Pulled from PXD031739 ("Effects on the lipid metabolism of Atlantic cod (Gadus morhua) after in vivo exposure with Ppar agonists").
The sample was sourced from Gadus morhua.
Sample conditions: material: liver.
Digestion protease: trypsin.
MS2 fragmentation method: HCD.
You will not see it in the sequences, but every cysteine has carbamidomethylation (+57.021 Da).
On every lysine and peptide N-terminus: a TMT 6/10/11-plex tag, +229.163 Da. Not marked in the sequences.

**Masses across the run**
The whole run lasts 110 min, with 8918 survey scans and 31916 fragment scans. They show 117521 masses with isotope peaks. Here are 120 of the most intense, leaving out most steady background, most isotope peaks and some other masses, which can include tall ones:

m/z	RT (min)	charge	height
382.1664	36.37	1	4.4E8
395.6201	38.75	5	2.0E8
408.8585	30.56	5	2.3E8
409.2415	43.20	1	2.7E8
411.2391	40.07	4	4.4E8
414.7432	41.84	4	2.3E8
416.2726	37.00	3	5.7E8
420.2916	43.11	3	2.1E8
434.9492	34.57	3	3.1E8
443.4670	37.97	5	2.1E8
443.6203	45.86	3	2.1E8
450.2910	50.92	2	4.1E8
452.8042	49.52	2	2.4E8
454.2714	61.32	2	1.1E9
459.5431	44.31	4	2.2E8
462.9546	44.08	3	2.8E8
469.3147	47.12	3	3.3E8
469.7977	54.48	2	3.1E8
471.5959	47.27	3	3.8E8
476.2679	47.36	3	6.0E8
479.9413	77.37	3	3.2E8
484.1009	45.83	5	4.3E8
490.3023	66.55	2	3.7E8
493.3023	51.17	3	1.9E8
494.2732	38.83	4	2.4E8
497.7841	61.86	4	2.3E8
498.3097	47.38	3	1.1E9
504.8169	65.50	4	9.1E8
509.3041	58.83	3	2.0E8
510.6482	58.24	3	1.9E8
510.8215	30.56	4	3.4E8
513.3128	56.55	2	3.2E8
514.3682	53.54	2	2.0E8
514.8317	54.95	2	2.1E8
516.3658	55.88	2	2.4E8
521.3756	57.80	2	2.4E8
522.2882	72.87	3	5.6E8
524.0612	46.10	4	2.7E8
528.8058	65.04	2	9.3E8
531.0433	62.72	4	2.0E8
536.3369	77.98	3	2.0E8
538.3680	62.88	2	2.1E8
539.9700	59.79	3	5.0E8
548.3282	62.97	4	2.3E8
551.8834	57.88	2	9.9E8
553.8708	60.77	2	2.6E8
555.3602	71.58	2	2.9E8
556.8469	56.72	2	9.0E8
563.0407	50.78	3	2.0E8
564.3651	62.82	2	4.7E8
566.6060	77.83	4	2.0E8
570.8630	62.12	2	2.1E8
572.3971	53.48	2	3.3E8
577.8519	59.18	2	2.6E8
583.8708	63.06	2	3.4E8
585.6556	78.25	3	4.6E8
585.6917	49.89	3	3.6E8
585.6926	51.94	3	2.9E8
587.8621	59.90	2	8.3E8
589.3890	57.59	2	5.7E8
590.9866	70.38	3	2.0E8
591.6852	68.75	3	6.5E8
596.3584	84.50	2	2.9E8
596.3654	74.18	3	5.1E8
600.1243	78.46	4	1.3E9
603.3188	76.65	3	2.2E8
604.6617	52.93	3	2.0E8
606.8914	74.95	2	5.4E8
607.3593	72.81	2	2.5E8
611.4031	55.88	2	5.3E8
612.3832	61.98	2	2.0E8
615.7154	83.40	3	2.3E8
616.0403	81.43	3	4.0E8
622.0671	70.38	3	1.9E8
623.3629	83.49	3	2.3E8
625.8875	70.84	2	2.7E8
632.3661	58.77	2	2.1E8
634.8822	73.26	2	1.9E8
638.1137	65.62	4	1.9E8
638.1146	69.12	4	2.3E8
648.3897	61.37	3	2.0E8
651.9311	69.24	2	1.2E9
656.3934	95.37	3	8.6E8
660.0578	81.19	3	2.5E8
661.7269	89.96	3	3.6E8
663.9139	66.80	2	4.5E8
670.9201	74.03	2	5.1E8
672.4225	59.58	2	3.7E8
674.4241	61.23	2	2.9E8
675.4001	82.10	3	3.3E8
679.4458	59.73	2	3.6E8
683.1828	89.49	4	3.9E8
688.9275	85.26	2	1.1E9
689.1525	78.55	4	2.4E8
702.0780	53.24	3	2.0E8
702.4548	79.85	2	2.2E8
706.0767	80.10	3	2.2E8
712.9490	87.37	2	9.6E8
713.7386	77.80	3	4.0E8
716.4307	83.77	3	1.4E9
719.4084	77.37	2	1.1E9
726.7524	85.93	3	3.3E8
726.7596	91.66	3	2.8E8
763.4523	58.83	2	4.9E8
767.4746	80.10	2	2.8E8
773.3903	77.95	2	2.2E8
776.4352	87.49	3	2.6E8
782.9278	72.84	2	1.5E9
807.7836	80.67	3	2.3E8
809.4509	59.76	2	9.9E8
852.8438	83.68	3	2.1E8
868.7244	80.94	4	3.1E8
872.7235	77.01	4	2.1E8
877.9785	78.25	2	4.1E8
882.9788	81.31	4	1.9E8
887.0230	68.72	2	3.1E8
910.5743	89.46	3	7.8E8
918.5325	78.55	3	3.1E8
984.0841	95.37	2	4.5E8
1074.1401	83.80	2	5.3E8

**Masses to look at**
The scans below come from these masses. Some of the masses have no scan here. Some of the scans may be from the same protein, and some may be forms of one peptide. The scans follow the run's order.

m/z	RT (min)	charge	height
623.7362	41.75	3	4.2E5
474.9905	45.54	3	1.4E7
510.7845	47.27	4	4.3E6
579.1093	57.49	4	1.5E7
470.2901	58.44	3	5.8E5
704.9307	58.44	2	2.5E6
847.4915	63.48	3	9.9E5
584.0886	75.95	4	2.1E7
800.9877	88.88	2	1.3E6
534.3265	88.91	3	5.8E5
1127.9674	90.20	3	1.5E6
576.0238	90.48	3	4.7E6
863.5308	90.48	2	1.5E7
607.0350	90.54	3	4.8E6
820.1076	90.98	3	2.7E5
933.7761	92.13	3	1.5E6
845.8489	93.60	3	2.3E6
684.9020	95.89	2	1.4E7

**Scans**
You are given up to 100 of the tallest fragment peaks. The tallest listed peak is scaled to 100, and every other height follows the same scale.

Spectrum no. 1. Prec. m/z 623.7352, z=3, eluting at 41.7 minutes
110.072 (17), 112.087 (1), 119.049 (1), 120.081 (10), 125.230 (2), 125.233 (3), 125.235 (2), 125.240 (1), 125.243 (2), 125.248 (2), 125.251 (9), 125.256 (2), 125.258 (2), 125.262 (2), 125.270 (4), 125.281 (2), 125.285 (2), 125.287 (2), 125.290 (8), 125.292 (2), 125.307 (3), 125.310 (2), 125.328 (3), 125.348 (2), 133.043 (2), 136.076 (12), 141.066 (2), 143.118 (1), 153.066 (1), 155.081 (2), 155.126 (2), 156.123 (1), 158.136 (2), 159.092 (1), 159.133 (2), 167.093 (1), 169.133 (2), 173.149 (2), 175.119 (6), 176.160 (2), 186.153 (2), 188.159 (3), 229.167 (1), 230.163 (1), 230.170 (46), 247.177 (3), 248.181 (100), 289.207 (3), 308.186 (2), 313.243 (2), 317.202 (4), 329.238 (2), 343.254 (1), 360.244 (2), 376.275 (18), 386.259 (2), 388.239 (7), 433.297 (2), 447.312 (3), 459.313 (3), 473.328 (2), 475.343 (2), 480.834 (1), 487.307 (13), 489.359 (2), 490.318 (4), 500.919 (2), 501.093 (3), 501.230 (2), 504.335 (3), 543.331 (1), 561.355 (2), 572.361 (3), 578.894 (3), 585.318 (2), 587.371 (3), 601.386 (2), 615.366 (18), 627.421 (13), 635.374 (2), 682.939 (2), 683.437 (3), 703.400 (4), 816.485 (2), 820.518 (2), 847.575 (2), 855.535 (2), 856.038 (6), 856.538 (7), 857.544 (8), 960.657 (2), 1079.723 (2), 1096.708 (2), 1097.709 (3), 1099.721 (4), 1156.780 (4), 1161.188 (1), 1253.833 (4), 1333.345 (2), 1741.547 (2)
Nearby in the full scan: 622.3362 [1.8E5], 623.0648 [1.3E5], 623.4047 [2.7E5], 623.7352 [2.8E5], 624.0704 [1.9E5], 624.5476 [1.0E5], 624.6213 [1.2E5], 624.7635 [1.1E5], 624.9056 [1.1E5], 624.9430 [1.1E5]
Candidates, best first:
* SAVQPPVLNKK isolated at M+1	near certain
Source protein: FAM21/CAPZIP domain-containing protein (washc2c, A0A8C5BBW7)
Annotated peaks: [(230.170, "tag ion"), (289.207, "a1"), (317.202, "b1"), (360.244, "a2"), (376.275, "y1"), (388.239, "b2"), (459.313, "a3"), (480.834, "y4^2+"), (487.307, "b3"), (578.894, "y6^2+"), (587.371, "a4"), (615.366, "b4"), (627.421, "y7^2+"), (682.939, "y8-NH3^2+"), (683.437, "y8-NH3^2+ isotope"), (847.575, "y3"), (960.657, "y4"), (1156.780, "y6"), (1253.833, "y7")]

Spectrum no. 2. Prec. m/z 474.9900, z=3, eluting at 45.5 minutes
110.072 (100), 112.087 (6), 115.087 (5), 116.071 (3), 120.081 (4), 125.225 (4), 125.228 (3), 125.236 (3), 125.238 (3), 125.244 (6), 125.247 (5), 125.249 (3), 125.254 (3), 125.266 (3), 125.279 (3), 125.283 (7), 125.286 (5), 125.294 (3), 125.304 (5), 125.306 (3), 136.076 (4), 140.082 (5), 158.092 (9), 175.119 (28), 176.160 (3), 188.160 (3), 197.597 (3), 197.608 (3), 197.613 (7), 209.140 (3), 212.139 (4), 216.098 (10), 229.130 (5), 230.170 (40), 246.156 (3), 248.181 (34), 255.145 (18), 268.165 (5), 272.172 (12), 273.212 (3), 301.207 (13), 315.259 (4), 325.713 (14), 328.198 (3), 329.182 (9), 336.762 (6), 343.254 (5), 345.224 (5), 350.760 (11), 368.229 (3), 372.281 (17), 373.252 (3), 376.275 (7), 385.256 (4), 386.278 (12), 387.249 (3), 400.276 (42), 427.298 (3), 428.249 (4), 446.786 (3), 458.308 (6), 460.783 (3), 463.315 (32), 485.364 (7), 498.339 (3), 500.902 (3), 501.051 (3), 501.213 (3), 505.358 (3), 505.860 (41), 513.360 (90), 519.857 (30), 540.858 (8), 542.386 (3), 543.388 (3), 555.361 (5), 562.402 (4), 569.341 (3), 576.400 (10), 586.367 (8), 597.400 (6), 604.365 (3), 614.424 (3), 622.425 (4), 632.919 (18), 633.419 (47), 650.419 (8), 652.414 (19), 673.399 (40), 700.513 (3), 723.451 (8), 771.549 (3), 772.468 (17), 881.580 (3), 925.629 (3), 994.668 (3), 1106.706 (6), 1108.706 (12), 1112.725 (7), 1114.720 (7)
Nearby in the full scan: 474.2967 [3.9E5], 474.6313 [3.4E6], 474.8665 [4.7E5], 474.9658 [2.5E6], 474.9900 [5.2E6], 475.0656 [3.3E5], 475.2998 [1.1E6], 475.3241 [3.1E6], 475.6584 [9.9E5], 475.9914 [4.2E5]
Candidates, best first:
* LKAPGIIPR	near certain
Source protein: ATP synthase subunit alpha (atp5fa1, A0A8C5BS87)
Annotated peaks: [(112.087, "imm R-NH3"), (158.092, "y1-NH3"), (175.119, "y1"), (230.170, "tag ion"), (255.145, "y2-NH3"), (268.165, "internal-PGI"), (272.172, "y2"), (315.259, "a1"), (343.254, "b1"), (350.760, "b2^2+"), (368.229, "y3-NH3"), (385.256, "y3"), (386.278, "b3^2+"), (463.315, "b5^2+"), (498.339, "y4"), (519.857, "b6^2+"), (540.858, "y8^2+"), (555.361, "y5"), (576.400, "b7^2+"), (652.414, "y6"), (700.513, "b2"), (723.451, "y7"), (771.549, "b3"), (925.629, "b5")]

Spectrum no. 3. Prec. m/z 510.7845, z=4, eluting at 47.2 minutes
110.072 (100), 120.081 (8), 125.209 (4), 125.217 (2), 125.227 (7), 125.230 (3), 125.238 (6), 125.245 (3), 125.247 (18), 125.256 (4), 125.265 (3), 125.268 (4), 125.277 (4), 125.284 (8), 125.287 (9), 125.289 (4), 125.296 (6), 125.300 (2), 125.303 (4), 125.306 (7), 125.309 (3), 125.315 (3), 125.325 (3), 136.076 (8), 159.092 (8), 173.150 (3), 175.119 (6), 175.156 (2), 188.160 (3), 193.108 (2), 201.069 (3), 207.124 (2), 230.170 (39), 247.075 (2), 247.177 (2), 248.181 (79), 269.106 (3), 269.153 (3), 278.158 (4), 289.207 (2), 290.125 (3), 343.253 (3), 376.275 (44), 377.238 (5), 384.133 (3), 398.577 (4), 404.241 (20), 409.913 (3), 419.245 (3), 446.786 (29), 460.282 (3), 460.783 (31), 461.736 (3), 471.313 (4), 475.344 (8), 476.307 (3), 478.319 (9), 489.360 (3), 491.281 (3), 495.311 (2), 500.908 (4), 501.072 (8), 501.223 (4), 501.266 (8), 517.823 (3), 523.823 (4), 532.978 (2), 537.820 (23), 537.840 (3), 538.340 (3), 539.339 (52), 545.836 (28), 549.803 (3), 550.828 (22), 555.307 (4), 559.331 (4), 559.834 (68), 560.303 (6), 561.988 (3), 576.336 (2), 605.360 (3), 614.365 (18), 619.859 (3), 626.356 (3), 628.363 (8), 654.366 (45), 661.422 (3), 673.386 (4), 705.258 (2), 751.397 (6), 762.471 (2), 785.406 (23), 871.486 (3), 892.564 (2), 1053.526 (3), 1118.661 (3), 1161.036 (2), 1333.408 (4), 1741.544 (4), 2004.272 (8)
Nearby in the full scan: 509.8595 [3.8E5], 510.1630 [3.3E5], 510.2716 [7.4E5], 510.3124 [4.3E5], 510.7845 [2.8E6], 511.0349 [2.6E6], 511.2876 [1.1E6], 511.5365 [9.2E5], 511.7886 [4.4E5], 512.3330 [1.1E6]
Candidates, best first: unidentified

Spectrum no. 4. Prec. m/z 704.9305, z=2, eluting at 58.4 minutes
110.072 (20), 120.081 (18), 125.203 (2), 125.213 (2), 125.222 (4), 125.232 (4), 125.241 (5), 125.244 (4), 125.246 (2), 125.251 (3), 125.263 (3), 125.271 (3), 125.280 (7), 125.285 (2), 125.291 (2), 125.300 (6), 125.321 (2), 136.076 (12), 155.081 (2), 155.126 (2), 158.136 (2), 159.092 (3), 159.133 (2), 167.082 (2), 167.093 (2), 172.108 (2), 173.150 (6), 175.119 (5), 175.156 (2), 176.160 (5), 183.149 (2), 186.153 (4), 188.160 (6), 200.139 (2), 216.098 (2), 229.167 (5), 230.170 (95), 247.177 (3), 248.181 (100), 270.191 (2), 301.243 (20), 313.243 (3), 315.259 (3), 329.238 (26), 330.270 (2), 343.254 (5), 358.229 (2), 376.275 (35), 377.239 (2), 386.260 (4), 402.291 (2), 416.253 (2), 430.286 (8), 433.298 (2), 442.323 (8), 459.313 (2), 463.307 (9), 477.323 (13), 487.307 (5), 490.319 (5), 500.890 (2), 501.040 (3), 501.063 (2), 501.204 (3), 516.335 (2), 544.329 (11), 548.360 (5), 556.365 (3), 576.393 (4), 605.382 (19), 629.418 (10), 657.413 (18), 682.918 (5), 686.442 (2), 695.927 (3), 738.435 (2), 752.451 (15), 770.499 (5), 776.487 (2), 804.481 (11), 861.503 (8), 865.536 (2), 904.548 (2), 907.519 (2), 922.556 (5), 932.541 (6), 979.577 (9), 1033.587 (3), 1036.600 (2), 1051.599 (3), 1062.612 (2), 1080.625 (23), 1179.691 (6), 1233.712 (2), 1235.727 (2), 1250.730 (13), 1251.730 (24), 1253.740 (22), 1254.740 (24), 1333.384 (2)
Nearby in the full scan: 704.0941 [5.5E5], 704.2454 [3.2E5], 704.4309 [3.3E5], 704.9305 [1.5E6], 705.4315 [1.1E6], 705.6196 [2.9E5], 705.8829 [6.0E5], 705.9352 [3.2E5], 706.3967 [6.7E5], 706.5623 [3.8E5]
Candidates, best first:
* VTGGLFGATK	near certain
Source protein: Transmembrane protein 263 (TMEM263, A0A8C5B459)
Annotated peaks: [(120.081, "imm F"), (216.098, "internal-TGG"), (230.170, "tag ion"), (301.243, "a1"), (329.238, "b1"), (376.275, "y1"), (402.291, "a2"), (430.286, "b2"), (459.313, "a3"), (477.323, "y2"), (487.307, "b3"), (516.335, "a4"), (544.329, "b4"), (548.360, "y3"), (605.382, "y4"), (629.418, "a5"), (657.413, "b5"), (695.927, "precursor-H2O^2+"), (752.451, "y5"), (776.487, "a6"), (804.481, "b6"), (861.503, "b7"), (865.536, "y6"), (904.548, "y7-H2O"), (922.556, "y7"), (932.541, "b8"), (979.577, "y8"), (1033.587, "b9"), (1062.612, "y9-H2O"), (1080.625, "y9")]

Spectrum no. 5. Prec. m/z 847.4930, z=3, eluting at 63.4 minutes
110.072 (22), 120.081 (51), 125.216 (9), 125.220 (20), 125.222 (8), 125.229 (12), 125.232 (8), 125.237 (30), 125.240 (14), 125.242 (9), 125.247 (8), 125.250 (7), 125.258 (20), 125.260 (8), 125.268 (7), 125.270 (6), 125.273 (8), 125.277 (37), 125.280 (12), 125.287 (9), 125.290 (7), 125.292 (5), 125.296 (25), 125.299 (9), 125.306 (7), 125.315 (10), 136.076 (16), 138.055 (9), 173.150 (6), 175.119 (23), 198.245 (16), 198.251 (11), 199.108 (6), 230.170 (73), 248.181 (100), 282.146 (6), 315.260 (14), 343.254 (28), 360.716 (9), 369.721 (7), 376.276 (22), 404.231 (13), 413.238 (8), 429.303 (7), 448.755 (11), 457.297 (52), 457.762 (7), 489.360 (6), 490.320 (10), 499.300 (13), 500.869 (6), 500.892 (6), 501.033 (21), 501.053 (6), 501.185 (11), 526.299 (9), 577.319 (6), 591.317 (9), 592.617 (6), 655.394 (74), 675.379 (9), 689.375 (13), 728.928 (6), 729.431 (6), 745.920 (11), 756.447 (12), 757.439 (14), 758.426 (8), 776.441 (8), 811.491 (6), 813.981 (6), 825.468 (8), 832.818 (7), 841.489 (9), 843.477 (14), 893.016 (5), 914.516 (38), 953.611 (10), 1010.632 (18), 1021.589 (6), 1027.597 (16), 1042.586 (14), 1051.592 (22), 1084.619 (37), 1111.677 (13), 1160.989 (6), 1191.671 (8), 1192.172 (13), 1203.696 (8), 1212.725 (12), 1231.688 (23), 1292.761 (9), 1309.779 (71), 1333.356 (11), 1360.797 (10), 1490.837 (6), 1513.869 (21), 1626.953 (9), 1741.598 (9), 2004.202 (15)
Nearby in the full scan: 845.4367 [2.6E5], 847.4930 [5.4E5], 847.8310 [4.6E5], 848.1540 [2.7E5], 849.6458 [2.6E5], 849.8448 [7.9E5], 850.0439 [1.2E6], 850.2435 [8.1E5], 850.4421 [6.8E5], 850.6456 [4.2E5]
Candidates, best first:
* LNPTTSALGFPTTGPKPNLR	near certain
Source protein: FAM21/CAPZIP domain-containing protein (washc2c, A0A8C5BBW7)
Annotated peaks: [(120.081, "imm F"), (175.119, "y1"), (199.108, "internal-PT"), (230.170, "tag ion"), (315.260, "a1"), (343.254, "b1"), (429.303, "a2"), (457.297, "b2"), (499.300, "y4"), (655.394, "b4"), (728.928, "y11^2+"), (729.431, "y11^2+ isotope"), (756.447, "b5"), (757.439, "y12^2+"), (811.491, "internal-PTTGPK"), (813.981, "y13^2+"), (825.468, "b6-H2O"), (841.489, "precursor-H2O^3+"), (843.477, "b6"), (893.016, "y15^2+"), (914.516, "b7"), (953.611, "y6"), (1010.632, "y7"), (1021.589, "b16^2+"), (1027.597, "b8"), (1042.586, "y18^2+"), (1084.619, "b9"), (1111.677, "y8"), (1203.696, "a10"), (1212.725, "y9"), (1231.688, "b10"), (1292.761, "y10-NH3"), (1309.779, "y10"), (1513.869, "y12"), (1626.953, "y13")]

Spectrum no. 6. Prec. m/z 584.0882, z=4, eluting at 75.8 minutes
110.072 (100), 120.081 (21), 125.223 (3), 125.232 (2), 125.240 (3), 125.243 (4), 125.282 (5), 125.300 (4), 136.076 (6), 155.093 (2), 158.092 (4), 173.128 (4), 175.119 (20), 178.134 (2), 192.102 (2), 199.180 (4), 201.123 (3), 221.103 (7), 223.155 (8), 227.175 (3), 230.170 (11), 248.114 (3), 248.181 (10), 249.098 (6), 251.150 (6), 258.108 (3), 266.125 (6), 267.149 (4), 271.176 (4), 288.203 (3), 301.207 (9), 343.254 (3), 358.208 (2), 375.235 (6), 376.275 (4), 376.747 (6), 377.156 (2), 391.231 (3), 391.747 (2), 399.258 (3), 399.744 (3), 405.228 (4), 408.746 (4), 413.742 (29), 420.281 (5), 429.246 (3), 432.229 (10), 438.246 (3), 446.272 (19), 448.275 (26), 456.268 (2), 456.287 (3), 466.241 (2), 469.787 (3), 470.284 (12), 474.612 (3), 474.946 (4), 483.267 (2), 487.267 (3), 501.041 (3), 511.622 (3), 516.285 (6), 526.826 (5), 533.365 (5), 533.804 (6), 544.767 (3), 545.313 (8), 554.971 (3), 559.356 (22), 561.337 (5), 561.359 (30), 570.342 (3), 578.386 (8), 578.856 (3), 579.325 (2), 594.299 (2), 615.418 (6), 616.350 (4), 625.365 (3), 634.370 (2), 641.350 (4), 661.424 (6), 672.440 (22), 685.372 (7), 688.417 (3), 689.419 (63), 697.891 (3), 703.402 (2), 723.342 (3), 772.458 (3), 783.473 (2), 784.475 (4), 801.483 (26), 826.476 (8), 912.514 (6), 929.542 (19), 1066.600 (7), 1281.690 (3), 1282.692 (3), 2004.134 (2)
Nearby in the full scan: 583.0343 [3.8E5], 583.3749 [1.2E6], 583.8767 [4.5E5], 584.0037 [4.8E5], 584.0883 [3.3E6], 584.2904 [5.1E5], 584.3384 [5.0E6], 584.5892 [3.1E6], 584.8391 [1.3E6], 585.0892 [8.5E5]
Candidates, best first:
* AFLQHILSQHQELLASIR	near certain
Source protein: ATP synthase subunit alpha (atp5fa1, A0A8C5BS87)
Annotated peaks: [(110.072, "imm H"), (120.081, "imm F"), (158.092, "y1-NH3"), (173.128, "internal-LS-CO"), (175.119, "y1"), (199.180, "internal-IL-CO"), (201.123, "internal-LS"), (223.155, "internal-HI-CO"), (227.175, "internal-IL"), (230.170, "tag ion"), (251.150, "internal-HI"), (258.108, "internal-QE"), (266.125, "internal-QH"), (271.176, "y2-NH3"), (288.203, "y2"), (301.207, "b1"), (358.208, "y3-NH3"), (375.235, "y3"), (405.228, "b5-NH3^2+"), (413.742, "b5^2+"), (420.281, "a2"), (429.246, "y4-NH3"), (446.272, "y4"), (448.275, "b2"), (456.268, "y8-H2O^2+"), (466.241, "internal-LSQH"), (470.284, "b6^2+"), (511.622, "b11^3+"), (526.826, "b7^2+"), (533.365, "a3"), (533.804, "y9^2+"), (559.356, "y5"), (561.337, "b8-H2O^2+"), (561.359, "b3"), (570.342, "b8^2+"), (625.365, "b9-H2O^2+"), (634.370, "b9^2+"), (641.350, "y11^2+"), (661.424, "a4"), (672.440, "y6"), (689.419, "b4"), (697.891, "y12^2+"), (783.473, "y7-H2O"), (801.483, "y7"), (826.476, "b5"), (912.514, "y8-NH3"), (929.542, "y8"), (1066.600, "y9"), (1281.690, "y11"), (1282.692, "y11 isotope")]

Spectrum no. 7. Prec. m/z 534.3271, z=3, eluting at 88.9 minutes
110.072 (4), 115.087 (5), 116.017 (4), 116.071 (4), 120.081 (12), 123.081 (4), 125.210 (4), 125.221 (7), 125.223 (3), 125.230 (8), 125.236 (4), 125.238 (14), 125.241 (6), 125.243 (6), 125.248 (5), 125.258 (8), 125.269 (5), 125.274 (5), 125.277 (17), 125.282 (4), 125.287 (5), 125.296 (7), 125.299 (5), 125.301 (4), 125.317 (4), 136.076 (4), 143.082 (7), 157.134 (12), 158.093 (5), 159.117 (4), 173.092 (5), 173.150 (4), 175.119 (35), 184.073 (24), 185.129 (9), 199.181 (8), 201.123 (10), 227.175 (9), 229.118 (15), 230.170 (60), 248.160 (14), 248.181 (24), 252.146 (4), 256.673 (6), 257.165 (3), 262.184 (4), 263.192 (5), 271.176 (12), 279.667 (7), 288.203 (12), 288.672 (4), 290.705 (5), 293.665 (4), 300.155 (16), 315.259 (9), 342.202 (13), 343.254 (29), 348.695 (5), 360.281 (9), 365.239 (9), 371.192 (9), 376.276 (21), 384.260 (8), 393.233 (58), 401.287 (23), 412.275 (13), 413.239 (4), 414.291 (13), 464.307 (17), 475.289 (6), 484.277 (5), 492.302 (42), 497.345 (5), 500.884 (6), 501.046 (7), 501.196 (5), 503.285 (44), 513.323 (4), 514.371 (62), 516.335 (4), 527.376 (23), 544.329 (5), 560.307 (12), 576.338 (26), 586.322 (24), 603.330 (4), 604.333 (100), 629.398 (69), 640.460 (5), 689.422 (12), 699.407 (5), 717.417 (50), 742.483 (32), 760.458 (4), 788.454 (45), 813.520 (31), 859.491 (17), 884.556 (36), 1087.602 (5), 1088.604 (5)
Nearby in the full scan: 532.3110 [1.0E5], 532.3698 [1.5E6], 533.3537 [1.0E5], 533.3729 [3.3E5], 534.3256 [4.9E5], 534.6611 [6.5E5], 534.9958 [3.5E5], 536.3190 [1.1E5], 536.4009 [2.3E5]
Candidates, best first:
* LCTLAALDILLR	near certain
Source protein: Cullin associated and neddylation dissociated 1 (CAND1, A0A8C4YUV7)
Annotated peaks: [(115.087, "internal-AA-CO"), (143.082, "internal-AA"), (157.134, "internal-LA-CO"), (158.093, "y1-NH3"), (175.119, "y1"), (185.129, "internal-LA"), (199.181, "internal-IL-CO"), (201.123, "internal-LD-CO"), (227.175, "internal-IL"), (229.118, "internal-LD"), (230.170, "tag ion"), (271.176, "y2-NH3"), (288.203, "y2"), (300.155, "internal-ALD"), (315.259, "a1"), (342.202, "internal-LDI"), (343.254, "b1"), (371.192, "internal-AALD"), (384.260, "y3-NH3"), (401.287, "y3"), (413.239, "internal-ALDI"), (475.289, "a2"), (497.345, "y4-NH3"), (503.285, "b2"), (514.371, "y4"), (576.338, "a3"), (586.322, "b3-H2O"), (604.333, "b3"), (629.398, "y5"), (689.422, "a4"), (699.407, "b4-H2O"), (717.417, "b4"), (742.483, "y6"), (760.458, "a5"), (788.454, "b5"), (813.520, "y7"), (859.491, "b6"), (884.556, "y8"), (1087.602, "b8"), (1088.604, "b8 isotope")]

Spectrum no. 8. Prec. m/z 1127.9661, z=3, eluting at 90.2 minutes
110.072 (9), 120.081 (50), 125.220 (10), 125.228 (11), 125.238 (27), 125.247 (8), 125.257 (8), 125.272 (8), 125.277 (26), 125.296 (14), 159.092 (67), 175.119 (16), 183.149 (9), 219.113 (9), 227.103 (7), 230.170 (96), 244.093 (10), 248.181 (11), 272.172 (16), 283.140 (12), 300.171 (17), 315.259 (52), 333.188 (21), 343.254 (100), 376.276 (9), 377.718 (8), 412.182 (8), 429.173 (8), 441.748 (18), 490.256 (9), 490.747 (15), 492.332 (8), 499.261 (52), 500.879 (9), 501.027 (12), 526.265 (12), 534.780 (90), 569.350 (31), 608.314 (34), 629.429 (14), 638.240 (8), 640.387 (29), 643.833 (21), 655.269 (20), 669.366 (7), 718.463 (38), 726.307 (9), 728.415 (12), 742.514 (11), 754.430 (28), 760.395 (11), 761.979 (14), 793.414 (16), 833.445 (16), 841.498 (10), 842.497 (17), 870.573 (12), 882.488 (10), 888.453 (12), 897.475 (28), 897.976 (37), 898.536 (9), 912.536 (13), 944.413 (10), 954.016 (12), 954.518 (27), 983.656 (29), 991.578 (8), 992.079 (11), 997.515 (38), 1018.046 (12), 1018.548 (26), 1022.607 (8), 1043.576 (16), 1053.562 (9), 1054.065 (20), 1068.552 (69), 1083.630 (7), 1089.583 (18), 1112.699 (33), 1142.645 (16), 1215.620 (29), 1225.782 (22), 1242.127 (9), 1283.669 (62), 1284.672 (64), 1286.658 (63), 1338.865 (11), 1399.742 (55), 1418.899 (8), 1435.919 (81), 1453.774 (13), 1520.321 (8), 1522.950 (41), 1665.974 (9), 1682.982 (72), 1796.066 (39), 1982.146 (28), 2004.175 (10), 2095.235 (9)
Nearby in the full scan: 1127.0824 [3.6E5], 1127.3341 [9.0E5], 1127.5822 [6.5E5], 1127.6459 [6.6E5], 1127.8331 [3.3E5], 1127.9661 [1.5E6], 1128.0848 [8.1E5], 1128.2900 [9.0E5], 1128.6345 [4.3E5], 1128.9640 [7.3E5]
Candidates, best first: unknown

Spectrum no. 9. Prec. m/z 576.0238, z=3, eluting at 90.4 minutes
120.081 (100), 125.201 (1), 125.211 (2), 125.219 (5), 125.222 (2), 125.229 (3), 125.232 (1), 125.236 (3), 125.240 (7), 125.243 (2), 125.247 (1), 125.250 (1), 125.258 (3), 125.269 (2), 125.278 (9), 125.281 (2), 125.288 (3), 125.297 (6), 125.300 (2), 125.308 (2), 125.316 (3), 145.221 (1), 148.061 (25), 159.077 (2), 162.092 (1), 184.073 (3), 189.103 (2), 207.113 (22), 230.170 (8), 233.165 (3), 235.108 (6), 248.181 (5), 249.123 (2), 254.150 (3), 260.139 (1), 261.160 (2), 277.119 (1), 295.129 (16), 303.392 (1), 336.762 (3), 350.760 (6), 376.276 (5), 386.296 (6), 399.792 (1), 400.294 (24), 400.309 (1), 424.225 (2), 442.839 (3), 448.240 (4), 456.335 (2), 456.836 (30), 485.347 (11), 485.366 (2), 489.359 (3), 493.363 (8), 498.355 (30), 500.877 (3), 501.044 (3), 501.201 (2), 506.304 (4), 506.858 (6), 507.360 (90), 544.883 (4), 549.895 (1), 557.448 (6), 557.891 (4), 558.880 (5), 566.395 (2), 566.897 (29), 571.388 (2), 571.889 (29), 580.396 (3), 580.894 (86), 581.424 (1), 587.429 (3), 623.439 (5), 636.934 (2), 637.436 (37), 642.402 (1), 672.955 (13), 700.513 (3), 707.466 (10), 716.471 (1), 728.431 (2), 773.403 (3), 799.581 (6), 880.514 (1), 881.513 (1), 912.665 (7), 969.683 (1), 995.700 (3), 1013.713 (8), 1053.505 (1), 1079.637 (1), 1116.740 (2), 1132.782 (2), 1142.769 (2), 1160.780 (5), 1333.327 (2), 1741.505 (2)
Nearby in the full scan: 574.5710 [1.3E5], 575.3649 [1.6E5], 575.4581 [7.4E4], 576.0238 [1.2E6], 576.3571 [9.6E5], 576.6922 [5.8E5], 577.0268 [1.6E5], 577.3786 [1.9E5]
Candidates, best first:
* KLVLTFLASFE	near certain
Source protein: ATP synthase subunit alpha (atp5fa1, A0A8C5BS87)
Annotated peaks: [(120.081, "imm F"), (148.061, "y1"), (159.077, "internal-AS"), (207.113, "internal-SF-CO"), (230.170, "tag ion"), (233.165, "internal-FL-CO"), (235.108, "internal-SF"), (249.123, "internal-TF"), (261.160, "internal-FL"), (277.119, "y2-H2O"), (295.129, "y2"), (350.760, "b2^2+"), (400.294, "b3^2+"), (456.836, "b4^2+"), (498.355, "b5-H2O^2+"), (507.360, "b5^2+"), (571.889, "b6-H2O^2+"), (580.894, "b6^2+"), (587.429, "b1"), (637.436, "b7^2+"), (672.955, "b8^2+"), (700.513, "b2"), (707.466, "b9-H2O^2+"), (716.471, "b9^2+"), (799.581, "b3"), (912.665, "b4"), (995.700, "b5-H2O"), (1013.713, "b5"), (1132.782, "a6"), (1142.769, "b6-H2O"), (1160.780, "b6")]

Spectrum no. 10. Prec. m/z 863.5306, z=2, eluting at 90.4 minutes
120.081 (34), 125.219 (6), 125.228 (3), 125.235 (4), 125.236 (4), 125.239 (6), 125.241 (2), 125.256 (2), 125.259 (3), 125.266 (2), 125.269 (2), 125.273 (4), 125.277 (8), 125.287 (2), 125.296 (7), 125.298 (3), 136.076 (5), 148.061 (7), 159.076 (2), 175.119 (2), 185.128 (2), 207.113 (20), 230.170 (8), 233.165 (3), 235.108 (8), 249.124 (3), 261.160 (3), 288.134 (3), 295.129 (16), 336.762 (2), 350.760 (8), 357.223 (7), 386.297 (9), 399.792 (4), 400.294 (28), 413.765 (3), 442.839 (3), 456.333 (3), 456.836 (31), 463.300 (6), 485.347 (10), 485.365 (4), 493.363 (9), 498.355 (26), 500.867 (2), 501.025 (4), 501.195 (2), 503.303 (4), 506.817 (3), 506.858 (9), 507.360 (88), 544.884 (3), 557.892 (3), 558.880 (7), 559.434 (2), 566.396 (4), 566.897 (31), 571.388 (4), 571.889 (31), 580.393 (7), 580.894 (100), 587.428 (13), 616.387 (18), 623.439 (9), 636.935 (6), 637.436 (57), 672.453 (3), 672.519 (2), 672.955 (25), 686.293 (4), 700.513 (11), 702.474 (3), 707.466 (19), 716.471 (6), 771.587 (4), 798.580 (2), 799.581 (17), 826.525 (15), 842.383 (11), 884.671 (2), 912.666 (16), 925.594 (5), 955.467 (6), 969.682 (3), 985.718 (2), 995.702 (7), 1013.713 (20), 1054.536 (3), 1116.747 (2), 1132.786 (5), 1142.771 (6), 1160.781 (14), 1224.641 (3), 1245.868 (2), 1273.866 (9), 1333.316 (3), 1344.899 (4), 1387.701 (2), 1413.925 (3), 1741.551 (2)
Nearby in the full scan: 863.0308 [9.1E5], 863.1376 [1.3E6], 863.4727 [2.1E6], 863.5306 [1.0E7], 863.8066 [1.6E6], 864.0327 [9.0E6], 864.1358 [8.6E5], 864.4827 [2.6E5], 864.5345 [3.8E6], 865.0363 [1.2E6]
The same neutral mass as scan 9, in a different charge state and at about the same time. Recurring here: that scan's b5^2+, b6, b6^2+, b7^2+, b8^2+, b9^2+, y1 and y2.
Candidates, best first:
* KLVLTFLASFE	near certain
Source protein: ATP synthase subunit alpha (atp5fa1, A0A8C5BS87)
Annotated peaks: [(120.081, "imm F"), (148.061, "y1"), (159.076, "internal-AS"), (185.128, "internal-LA"), (207.113, "internal-SF-CO"), (230.170, "tag ion"), (233.165, "internal-FL-CO"), (235.108, "internal-SF"), (249.124, "internal-TF"), (261.160, "internal-FL"), (295.129, "y2"), (498.355, "b5-H2O^2+"), (507.360, "b5^2+"), (559.434, "a1"), (571.889, "b6-H2O^2+"), (580.894, "b6^2+"), (587.428, "b1"), (637.436, "b7^2+"), (672.519, "a2"), (672.955, "b8^2+"), (700.513, "b2"), (707.466, "b9-H2O^2+"), (716.471, "b9^2+"), (771.587, "a3"), (799.581, "b3"), (884.671, "a4"), (912.666, "b4"), (985.718, "a5"), (995.702, "b5-H2O"), (1013.713, "b5"), (1132.786, "a6"), (1142.771, "b6-H2O"), (1160.781, "b6"), (1245.868, "a7"), (1273.866, "b7"), (1344.899, "b8"), (1413.925, "b9-H2O")]

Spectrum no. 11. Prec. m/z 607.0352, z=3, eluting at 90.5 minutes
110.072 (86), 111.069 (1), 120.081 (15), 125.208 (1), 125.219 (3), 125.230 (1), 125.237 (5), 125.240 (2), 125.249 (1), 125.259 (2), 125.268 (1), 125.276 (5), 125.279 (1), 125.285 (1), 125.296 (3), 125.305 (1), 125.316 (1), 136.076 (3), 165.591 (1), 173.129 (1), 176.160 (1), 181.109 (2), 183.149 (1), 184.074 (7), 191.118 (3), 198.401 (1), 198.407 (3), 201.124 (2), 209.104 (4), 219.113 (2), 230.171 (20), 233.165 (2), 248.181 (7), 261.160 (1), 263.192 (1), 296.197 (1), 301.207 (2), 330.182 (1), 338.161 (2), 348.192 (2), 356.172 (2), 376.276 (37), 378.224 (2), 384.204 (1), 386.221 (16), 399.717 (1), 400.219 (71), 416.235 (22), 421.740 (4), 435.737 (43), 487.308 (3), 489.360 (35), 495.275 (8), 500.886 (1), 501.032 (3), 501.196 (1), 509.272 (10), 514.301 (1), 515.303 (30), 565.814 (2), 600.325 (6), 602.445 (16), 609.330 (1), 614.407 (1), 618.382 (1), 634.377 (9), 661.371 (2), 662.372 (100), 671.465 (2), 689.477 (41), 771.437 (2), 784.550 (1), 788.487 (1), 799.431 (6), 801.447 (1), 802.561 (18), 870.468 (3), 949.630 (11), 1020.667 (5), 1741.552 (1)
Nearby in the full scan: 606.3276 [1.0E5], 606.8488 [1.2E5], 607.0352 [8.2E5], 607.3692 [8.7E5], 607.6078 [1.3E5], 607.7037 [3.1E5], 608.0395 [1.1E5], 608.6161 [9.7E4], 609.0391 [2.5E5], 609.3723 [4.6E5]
Candidates, best first:
* ADVFHAFLSLLK	near certain
Source protein: Cullin associated and neddylation dissociated 1 (CAND1, A0A8C4YUV7)
Annotated peaks: [(110.072, "imm H"), (120.081, "imm F"), (173.129, "internal-LS-CO"), (181.109, "internal-HA-CO"), (191.118, "internal-AF-CO"), (201.124, "internal-LS"), (209.104, "internal-HA"), (219.113, "internal-AF"), (230.171, "tag ion"), (233.165, "internal-FL-CO"), (261.160, "internal-FL"), (301.207, "b1"), (330.182, "internal-FLS-H2O"), (348.192, "internal-FLS"), (356.172, "internal-FHA"), (376.276, "y1"), (384.204, "internal-VFH"), (400.219, "b5^2+"), (416.235, "b2"), (435.737, "b6^2+"), (487.308, "a3"), (489.360, "y2"), (509.272, "b7^2+"), (515.303, "b3"), (565.814, "b8^2+"), (600.325, "b9-H2O^2+"), (602.445, "y3"), (609.330, "b9^2+"), (634.377, "a4"), (662.372, "b4"), (671.465, "y4-H2O"), (689.477, "y4"), (771.437, "a5"), (784.550, "y5-H2O"), (799.431, "b5"), (802.561, "y5"), (870.468, "b6"), (949.630, "y6"), (1020.667, "y7")]

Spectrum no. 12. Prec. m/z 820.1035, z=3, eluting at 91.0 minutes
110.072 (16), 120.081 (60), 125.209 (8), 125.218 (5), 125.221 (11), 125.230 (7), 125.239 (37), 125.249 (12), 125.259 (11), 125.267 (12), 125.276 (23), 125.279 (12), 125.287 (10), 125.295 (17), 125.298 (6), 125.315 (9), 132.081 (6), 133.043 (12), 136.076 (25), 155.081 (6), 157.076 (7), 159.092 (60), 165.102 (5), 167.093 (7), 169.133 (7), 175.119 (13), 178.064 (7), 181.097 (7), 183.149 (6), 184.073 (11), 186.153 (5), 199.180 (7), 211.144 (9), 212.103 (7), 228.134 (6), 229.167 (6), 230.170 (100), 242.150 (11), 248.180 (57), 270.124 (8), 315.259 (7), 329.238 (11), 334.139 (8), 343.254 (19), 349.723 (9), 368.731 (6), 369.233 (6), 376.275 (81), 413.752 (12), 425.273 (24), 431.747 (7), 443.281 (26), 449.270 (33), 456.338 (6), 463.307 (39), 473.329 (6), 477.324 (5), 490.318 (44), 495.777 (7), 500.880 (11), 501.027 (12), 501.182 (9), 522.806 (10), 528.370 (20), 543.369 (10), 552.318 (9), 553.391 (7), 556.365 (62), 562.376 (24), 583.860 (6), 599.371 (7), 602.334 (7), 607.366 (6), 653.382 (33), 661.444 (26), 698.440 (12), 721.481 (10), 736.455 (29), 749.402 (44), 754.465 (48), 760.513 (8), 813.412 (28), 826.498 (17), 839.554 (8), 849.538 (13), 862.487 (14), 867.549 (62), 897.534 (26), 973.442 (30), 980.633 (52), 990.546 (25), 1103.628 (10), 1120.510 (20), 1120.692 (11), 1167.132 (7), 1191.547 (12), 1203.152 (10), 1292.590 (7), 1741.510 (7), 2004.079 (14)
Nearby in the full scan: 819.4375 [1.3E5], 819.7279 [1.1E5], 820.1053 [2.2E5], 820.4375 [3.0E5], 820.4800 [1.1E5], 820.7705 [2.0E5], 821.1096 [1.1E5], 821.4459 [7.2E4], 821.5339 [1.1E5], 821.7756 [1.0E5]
Candidates, best first:
* VNIPTILWTAFCCYNK	near certain
Source protein: Endonuclease domain-containing 1 protein (A0A8C5ADV1)
Annotated peaks: [(120.081, "imm F"), (133.043, "imm C(cam)"), (136.076, "imm Y"), (159.092, "imm W"), (183.149, "internal-IP-CO"), (211.144, "internal-IP"), (228.134, "internal-NI"), (230.170, "tag ion"), (329.238, "b1"), (376.275, "y1"), (425.273, "b2-H2O"), (443.281, "b2"), (490.318, "y2"), (528.370, "a3"), (556.365, "b3"), (653.382, "y3"), (736.455, "b5-H2O"), (754.465, "b5"), (813.412, "y4"), (839.554, "a6"), (849.538, "b6-H2O"), (867.549, "b6"), (973.442, "y5"), (980.633, "b7"), (1120.510, "y6"), (1191.547, "y7"), (1292.590, "y8")]

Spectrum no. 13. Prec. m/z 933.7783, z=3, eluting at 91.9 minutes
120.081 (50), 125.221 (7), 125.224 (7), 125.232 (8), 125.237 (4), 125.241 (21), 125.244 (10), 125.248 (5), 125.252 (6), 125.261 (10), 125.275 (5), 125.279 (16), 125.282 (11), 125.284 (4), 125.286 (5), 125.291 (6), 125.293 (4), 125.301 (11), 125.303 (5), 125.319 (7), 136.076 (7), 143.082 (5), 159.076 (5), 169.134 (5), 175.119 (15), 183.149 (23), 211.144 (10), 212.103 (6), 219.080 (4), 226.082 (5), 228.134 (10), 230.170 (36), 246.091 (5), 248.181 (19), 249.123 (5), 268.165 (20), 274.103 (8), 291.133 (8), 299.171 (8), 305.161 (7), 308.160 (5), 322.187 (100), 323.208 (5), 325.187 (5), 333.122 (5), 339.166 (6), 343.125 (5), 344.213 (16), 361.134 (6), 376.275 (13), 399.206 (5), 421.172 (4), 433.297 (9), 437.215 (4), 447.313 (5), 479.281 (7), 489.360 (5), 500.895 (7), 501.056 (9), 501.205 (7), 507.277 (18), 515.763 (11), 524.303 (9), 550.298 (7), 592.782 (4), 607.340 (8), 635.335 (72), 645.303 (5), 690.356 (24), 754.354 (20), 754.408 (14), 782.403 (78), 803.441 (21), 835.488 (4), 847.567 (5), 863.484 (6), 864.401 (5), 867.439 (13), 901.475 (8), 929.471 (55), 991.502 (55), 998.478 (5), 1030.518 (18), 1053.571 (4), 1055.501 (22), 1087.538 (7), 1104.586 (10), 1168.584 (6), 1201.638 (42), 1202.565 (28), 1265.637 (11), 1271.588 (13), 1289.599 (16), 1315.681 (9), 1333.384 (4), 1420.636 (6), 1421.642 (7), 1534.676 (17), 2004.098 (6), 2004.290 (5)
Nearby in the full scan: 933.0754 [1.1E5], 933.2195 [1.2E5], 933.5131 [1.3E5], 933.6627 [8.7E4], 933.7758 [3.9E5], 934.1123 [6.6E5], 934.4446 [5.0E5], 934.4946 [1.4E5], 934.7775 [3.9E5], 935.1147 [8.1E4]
Candidates, best first:
* NYQFFTGDSMNPLGMLGM[+15.9949]LDFR	near certain
Source protein: Translationally-controlled tumor protein homolog (tpt1, A0A8C4Z6X9)
Annotated peaks: [(120.081, "imm F"), (136.076, "imm Y"), (159.076, "internal-TG"), (175.119, "y1"), (183.149, "internal-PL-CO"), (211.144, "internal-PL"), (212.103, "internal-NP"), (219.080, "internal-SM"), (230.170, "tag ion"), (246.091, "internal-MN"), (249.123, "internal-FT"), (268.165, "internal-PLG"), (274.103, "internal-TGD"), (305.161, "y2-NH3"), (322.187, "y2"), (325.187, "internal-NPL"), (333.122, "internal-SMN"), (344.213, "b1"), (361.134, "internal-TGDS"), (399.206, "internal-PLGM"), (421.172, "internal-FTGD"), (437.215, "y3"), (479.281, "a2"), (507.277, "b2"), (550.298, "y4"), (607.340, "a3"), (635.335, "b3"), (690.356, "y6-CH4SO"), (754.354, "y6"), (754.408, "a4"), (782.403, "b4"), (803.441, "y7-CH4SO"), (867.439, "y7"), (901.475, "a5"), (929.471, "b5"), (991.502, "y9-CH4SO"), (998.478, "y8"), (1030.518, "b6"), (1055.501, "y9"), (1087.538, "b7"), (1104.586, "y10-CH4SO"), (1168.584, "y10"), (1201.638, "y11-CH4SO"), (1202.565, "b8"), (1265.637, "y11"), (1271.588, "b9-H2O"), (1289.599, "b9"), (1315.681, "y12-CH4SO"), (1420.636, "b10"), (1421.642, "b10 isotope"), (1534.676, "b11")]

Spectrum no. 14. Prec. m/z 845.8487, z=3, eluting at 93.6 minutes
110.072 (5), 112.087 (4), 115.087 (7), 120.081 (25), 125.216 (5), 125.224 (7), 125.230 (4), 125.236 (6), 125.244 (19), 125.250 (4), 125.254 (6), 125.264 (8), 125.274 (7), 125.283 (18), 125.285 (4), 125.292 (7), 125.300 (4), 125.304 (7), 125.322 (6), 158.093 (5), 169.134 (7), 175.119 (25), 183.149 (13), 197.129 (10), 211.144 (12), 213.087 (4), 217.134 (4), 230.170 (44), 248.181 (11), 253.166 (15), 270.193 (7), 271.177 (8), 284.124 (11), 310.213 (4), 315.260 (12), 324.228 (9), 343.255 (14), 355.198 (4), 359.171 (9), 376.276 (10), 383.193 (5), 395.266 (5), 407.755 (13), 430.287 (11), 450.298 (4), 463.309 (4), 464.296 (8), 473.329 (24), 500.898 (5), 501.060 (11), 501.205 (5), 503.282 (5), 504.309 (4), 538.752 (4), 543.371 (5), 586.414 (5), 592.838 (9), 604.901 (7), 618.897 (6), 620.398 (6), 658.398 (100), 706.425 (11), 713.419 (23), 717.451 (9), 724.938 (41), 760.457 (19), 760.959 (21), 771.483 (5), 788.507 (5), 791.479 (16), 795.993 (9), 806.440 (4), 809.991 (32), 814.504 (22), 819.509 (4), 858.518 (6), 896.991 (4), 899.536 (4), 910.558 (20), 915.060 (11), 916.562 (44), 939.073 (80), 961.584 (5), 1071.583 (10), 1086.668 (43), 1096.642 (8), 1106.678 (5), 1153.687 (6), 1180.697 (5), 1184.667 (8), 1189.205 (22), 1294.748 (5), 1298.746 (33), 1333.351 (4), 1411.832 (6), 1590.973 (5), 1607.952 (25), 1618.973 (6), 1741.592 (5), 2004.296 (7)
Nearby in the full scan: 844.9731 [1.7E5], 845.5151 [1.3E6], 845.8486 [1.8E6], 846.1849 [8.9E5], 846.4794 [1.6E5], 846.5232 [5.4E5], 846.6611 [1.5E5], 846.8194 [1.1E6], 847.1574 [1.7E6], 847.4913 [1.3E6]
Candidates, best first:
* LSIDLRPVLPDAVPILASFLR isolated at M+1	near certain
Source protein: Cullin associated and neddylation dissociated 1 (CAND1, A0A8C4YUV7)
Annotated peaks: [(112.087, "imm R-NH3"), (120.081, "imm F"), (158.093, "y1-NH3"), (169.134, "internal-PV-CO"), (175.119, "y1"), (183.149, "internal-LP-CO"), (197.129, "internal-PV"), (211.144, "internal-LP"), (213.087, "internal-PD"), (230.170, "tag ion"), (270.193, "y2-H2O"), (271.177, "y2-NH3"), (284.124, "internal-PDA"), (310.213, "internal-PVL"), (315.260, "a1"), (324.228, "internal-PIL"), (343.255, "b1"), (383.193, "internal-PDAV"), (395.266, "internal-PILA"), (430.287, "b2"), (464.296, "b6^2+"), (504.309, "b7-NH3^2+"), (543.371, "b3"), (592.838, "y11-NH3^2+"), (618.897, "b9^2+"), (658.398, "b4"), (706.425, "y6"), (724.938, "b11^2+"), (760.457, "b12^2+"), (760.959, "b12^2+ isotope"), (771.483, "b5"), (809.991, "b13^2+"), (819.509, "y7"), (858.518, "b14^2+"), (899.536, "y8-NH3"), (910.558, "b6-NH3"), (915.060, "b15^2+"), (916.562, "y8"), (939.073, "y17^2+"), (1086.668, "y10"), (1096.642, "y20^2+"), (1106.678, "b8-NH3"), (1184.667, "y11-NH3"), (1298.746, "y12"), (1411.832, "y13"), (1590.973, "a13"), (1607.952, "y15"), (1618.973, "b13")]

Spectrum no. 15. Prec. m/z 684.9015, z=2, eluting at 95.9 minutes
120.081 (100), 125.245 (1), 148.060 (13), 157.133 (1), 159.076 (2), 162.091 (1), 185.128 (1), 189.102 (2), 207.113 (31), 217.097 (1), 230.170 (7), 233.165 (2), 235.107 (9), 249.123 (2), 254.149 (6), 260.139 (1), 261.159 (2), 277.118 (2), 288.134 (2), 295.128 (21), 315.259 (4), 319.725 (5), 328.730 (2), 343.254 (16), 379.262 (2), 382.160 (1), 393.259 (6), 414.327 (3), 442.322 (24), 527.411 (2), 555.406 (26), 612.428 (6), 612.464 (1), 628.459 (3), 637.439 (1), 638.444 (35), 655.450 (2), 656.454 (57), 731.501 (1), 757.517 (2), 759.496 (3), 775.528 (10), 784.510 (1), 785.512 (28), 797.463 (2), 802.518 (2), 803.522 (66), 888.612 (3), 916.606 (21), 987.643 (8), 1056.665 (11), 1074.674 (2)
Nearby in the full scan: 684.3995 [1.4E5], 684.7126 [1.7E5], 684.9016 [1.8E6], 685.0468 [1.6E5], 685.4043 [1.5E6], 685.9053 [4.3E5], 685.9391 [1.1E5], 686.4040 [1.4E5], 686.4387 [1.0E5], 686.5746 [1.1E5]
Against scan 10, this peptide measures about 357.26 Da lighter. The peaks in common include that scan's y1 and y2. Moved by the same mass: scan 10's b2 to 343.254 (b1 here), b3 to 442.322 (b2 here), b4 to 555.406 (b3 here), b5 to 656.454 (b4 here), b6 to 803.522 (b5 here).
Candidates, best first:
* LVLTFLASFE	near certain
Source protein: ATP synthase subunit alpha (atp5fa1, A0A8C5BS87)
Annotated peaks: [(120.081, "imm F"), (148.060, "y1"), (157.133, "internal-LA-CO"), (159.076, "internal-AS"), (185.128, "internal-LA"), (207.113, "internal-SF-CO"), (217.097, "internal-SF-H2O"), (230.170, "tag ion"), (233.165, "internal-FL-CO"), (235.107, "internal-SF"), (249.123, "internal-TF"), (261.159, "internal-FL"), (277.118, "y2-H2O"), (295.128, "y2"), (315.259, "a1"), (343.254, "b1"), (382.160, "y3"), (414.327, "a2"), (442.322, "b2"), (527.411, "a3"), (555.406, "b3"), (628.459, "a4"), (638.444, "b4-H2O"), (656.454, "b4"), (775.528, "a5"), (785.512, "b5-H2O"), (803.522, "b5"), (888.612, "a6"), (916.606, "b6"), (987.643, "b7"), (1056.665, "b8-H2O"), (1074.674, "b8")]

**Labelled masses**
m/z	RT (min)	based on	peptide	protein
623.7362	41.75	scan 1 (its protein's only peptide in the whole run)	SAVQPPVLNKK isolated at M+1	washc2c (rests on one peptide)
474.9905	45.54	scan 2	LKAPGIIPR	atp5fa1
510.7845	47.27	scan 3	no label	-
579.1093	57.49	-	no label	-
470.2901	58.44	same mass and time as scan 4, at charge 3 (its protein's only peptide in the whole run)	VTGGLFGATK	TMEM263 (rests on one peptide)
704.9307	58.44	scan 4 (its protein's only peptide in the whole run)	VTGGLFGATK	TMEM263 (rests on one peptide)
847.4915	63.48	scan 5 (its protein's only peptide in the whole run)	LNPTTSALGFPTTGPKPNLR	washc2c (rests on one peptide)
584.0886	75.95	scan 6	AFLQHILSQHQELLASIR	atp5fa1
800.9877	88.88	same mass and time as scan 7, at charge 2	LCTLAALDILLR	CAND1
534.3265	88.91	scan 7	LCTLAALDILLR	CAND1
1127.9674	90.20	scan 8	no label	-
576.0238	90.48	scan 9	KLVLTFLASFE	atp5fa1
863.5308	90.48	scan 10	KLVLTFLASFE	atp5fa1
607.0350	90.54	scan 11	ADVFHAFLSLLK	CAND1
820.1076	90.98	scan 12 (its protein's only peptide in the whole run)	VNIPTILWTAFCCYNK	Endonuclease domain-containing 1 protein (A0A8C5ADV1) (rests on one peptide)
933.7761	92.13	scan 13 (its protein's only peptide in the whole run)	NYQFFTGDSMNPLGMLGM[+15.9949]LDFR	tpt1 (rests on one peptide)
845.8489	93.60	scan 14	LSIDLRPVLPDAVPILASFLR isolated at M+1	CAND1
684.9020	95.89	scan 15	LVLTFLASFE	atp5fa1

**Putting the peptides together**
- Scans 1 and 5: 2 peptides of FAM21/CAPZIP domain-containing protein (washc2c, A0A8C5BBW7). These scans cover residues 525-535 and 1189-1208 of its 1482 residues.
- Scans 2, 6, 9, 10 and 15: 4 peptides of ATP synthase subunit alpha (atp5fa1, A0A8C5BS87). These scans cover residues 177-185, 513-530 and 545-555 of its 555 residues.
- Scans 7, 11 and 14: 3 peptides of Cullin associated and neddylation dissociated 1 (CAND1, A0A8C4YUV7). These scans cover residues 392-403, 644-664 and 672-683 of its 1249 residues.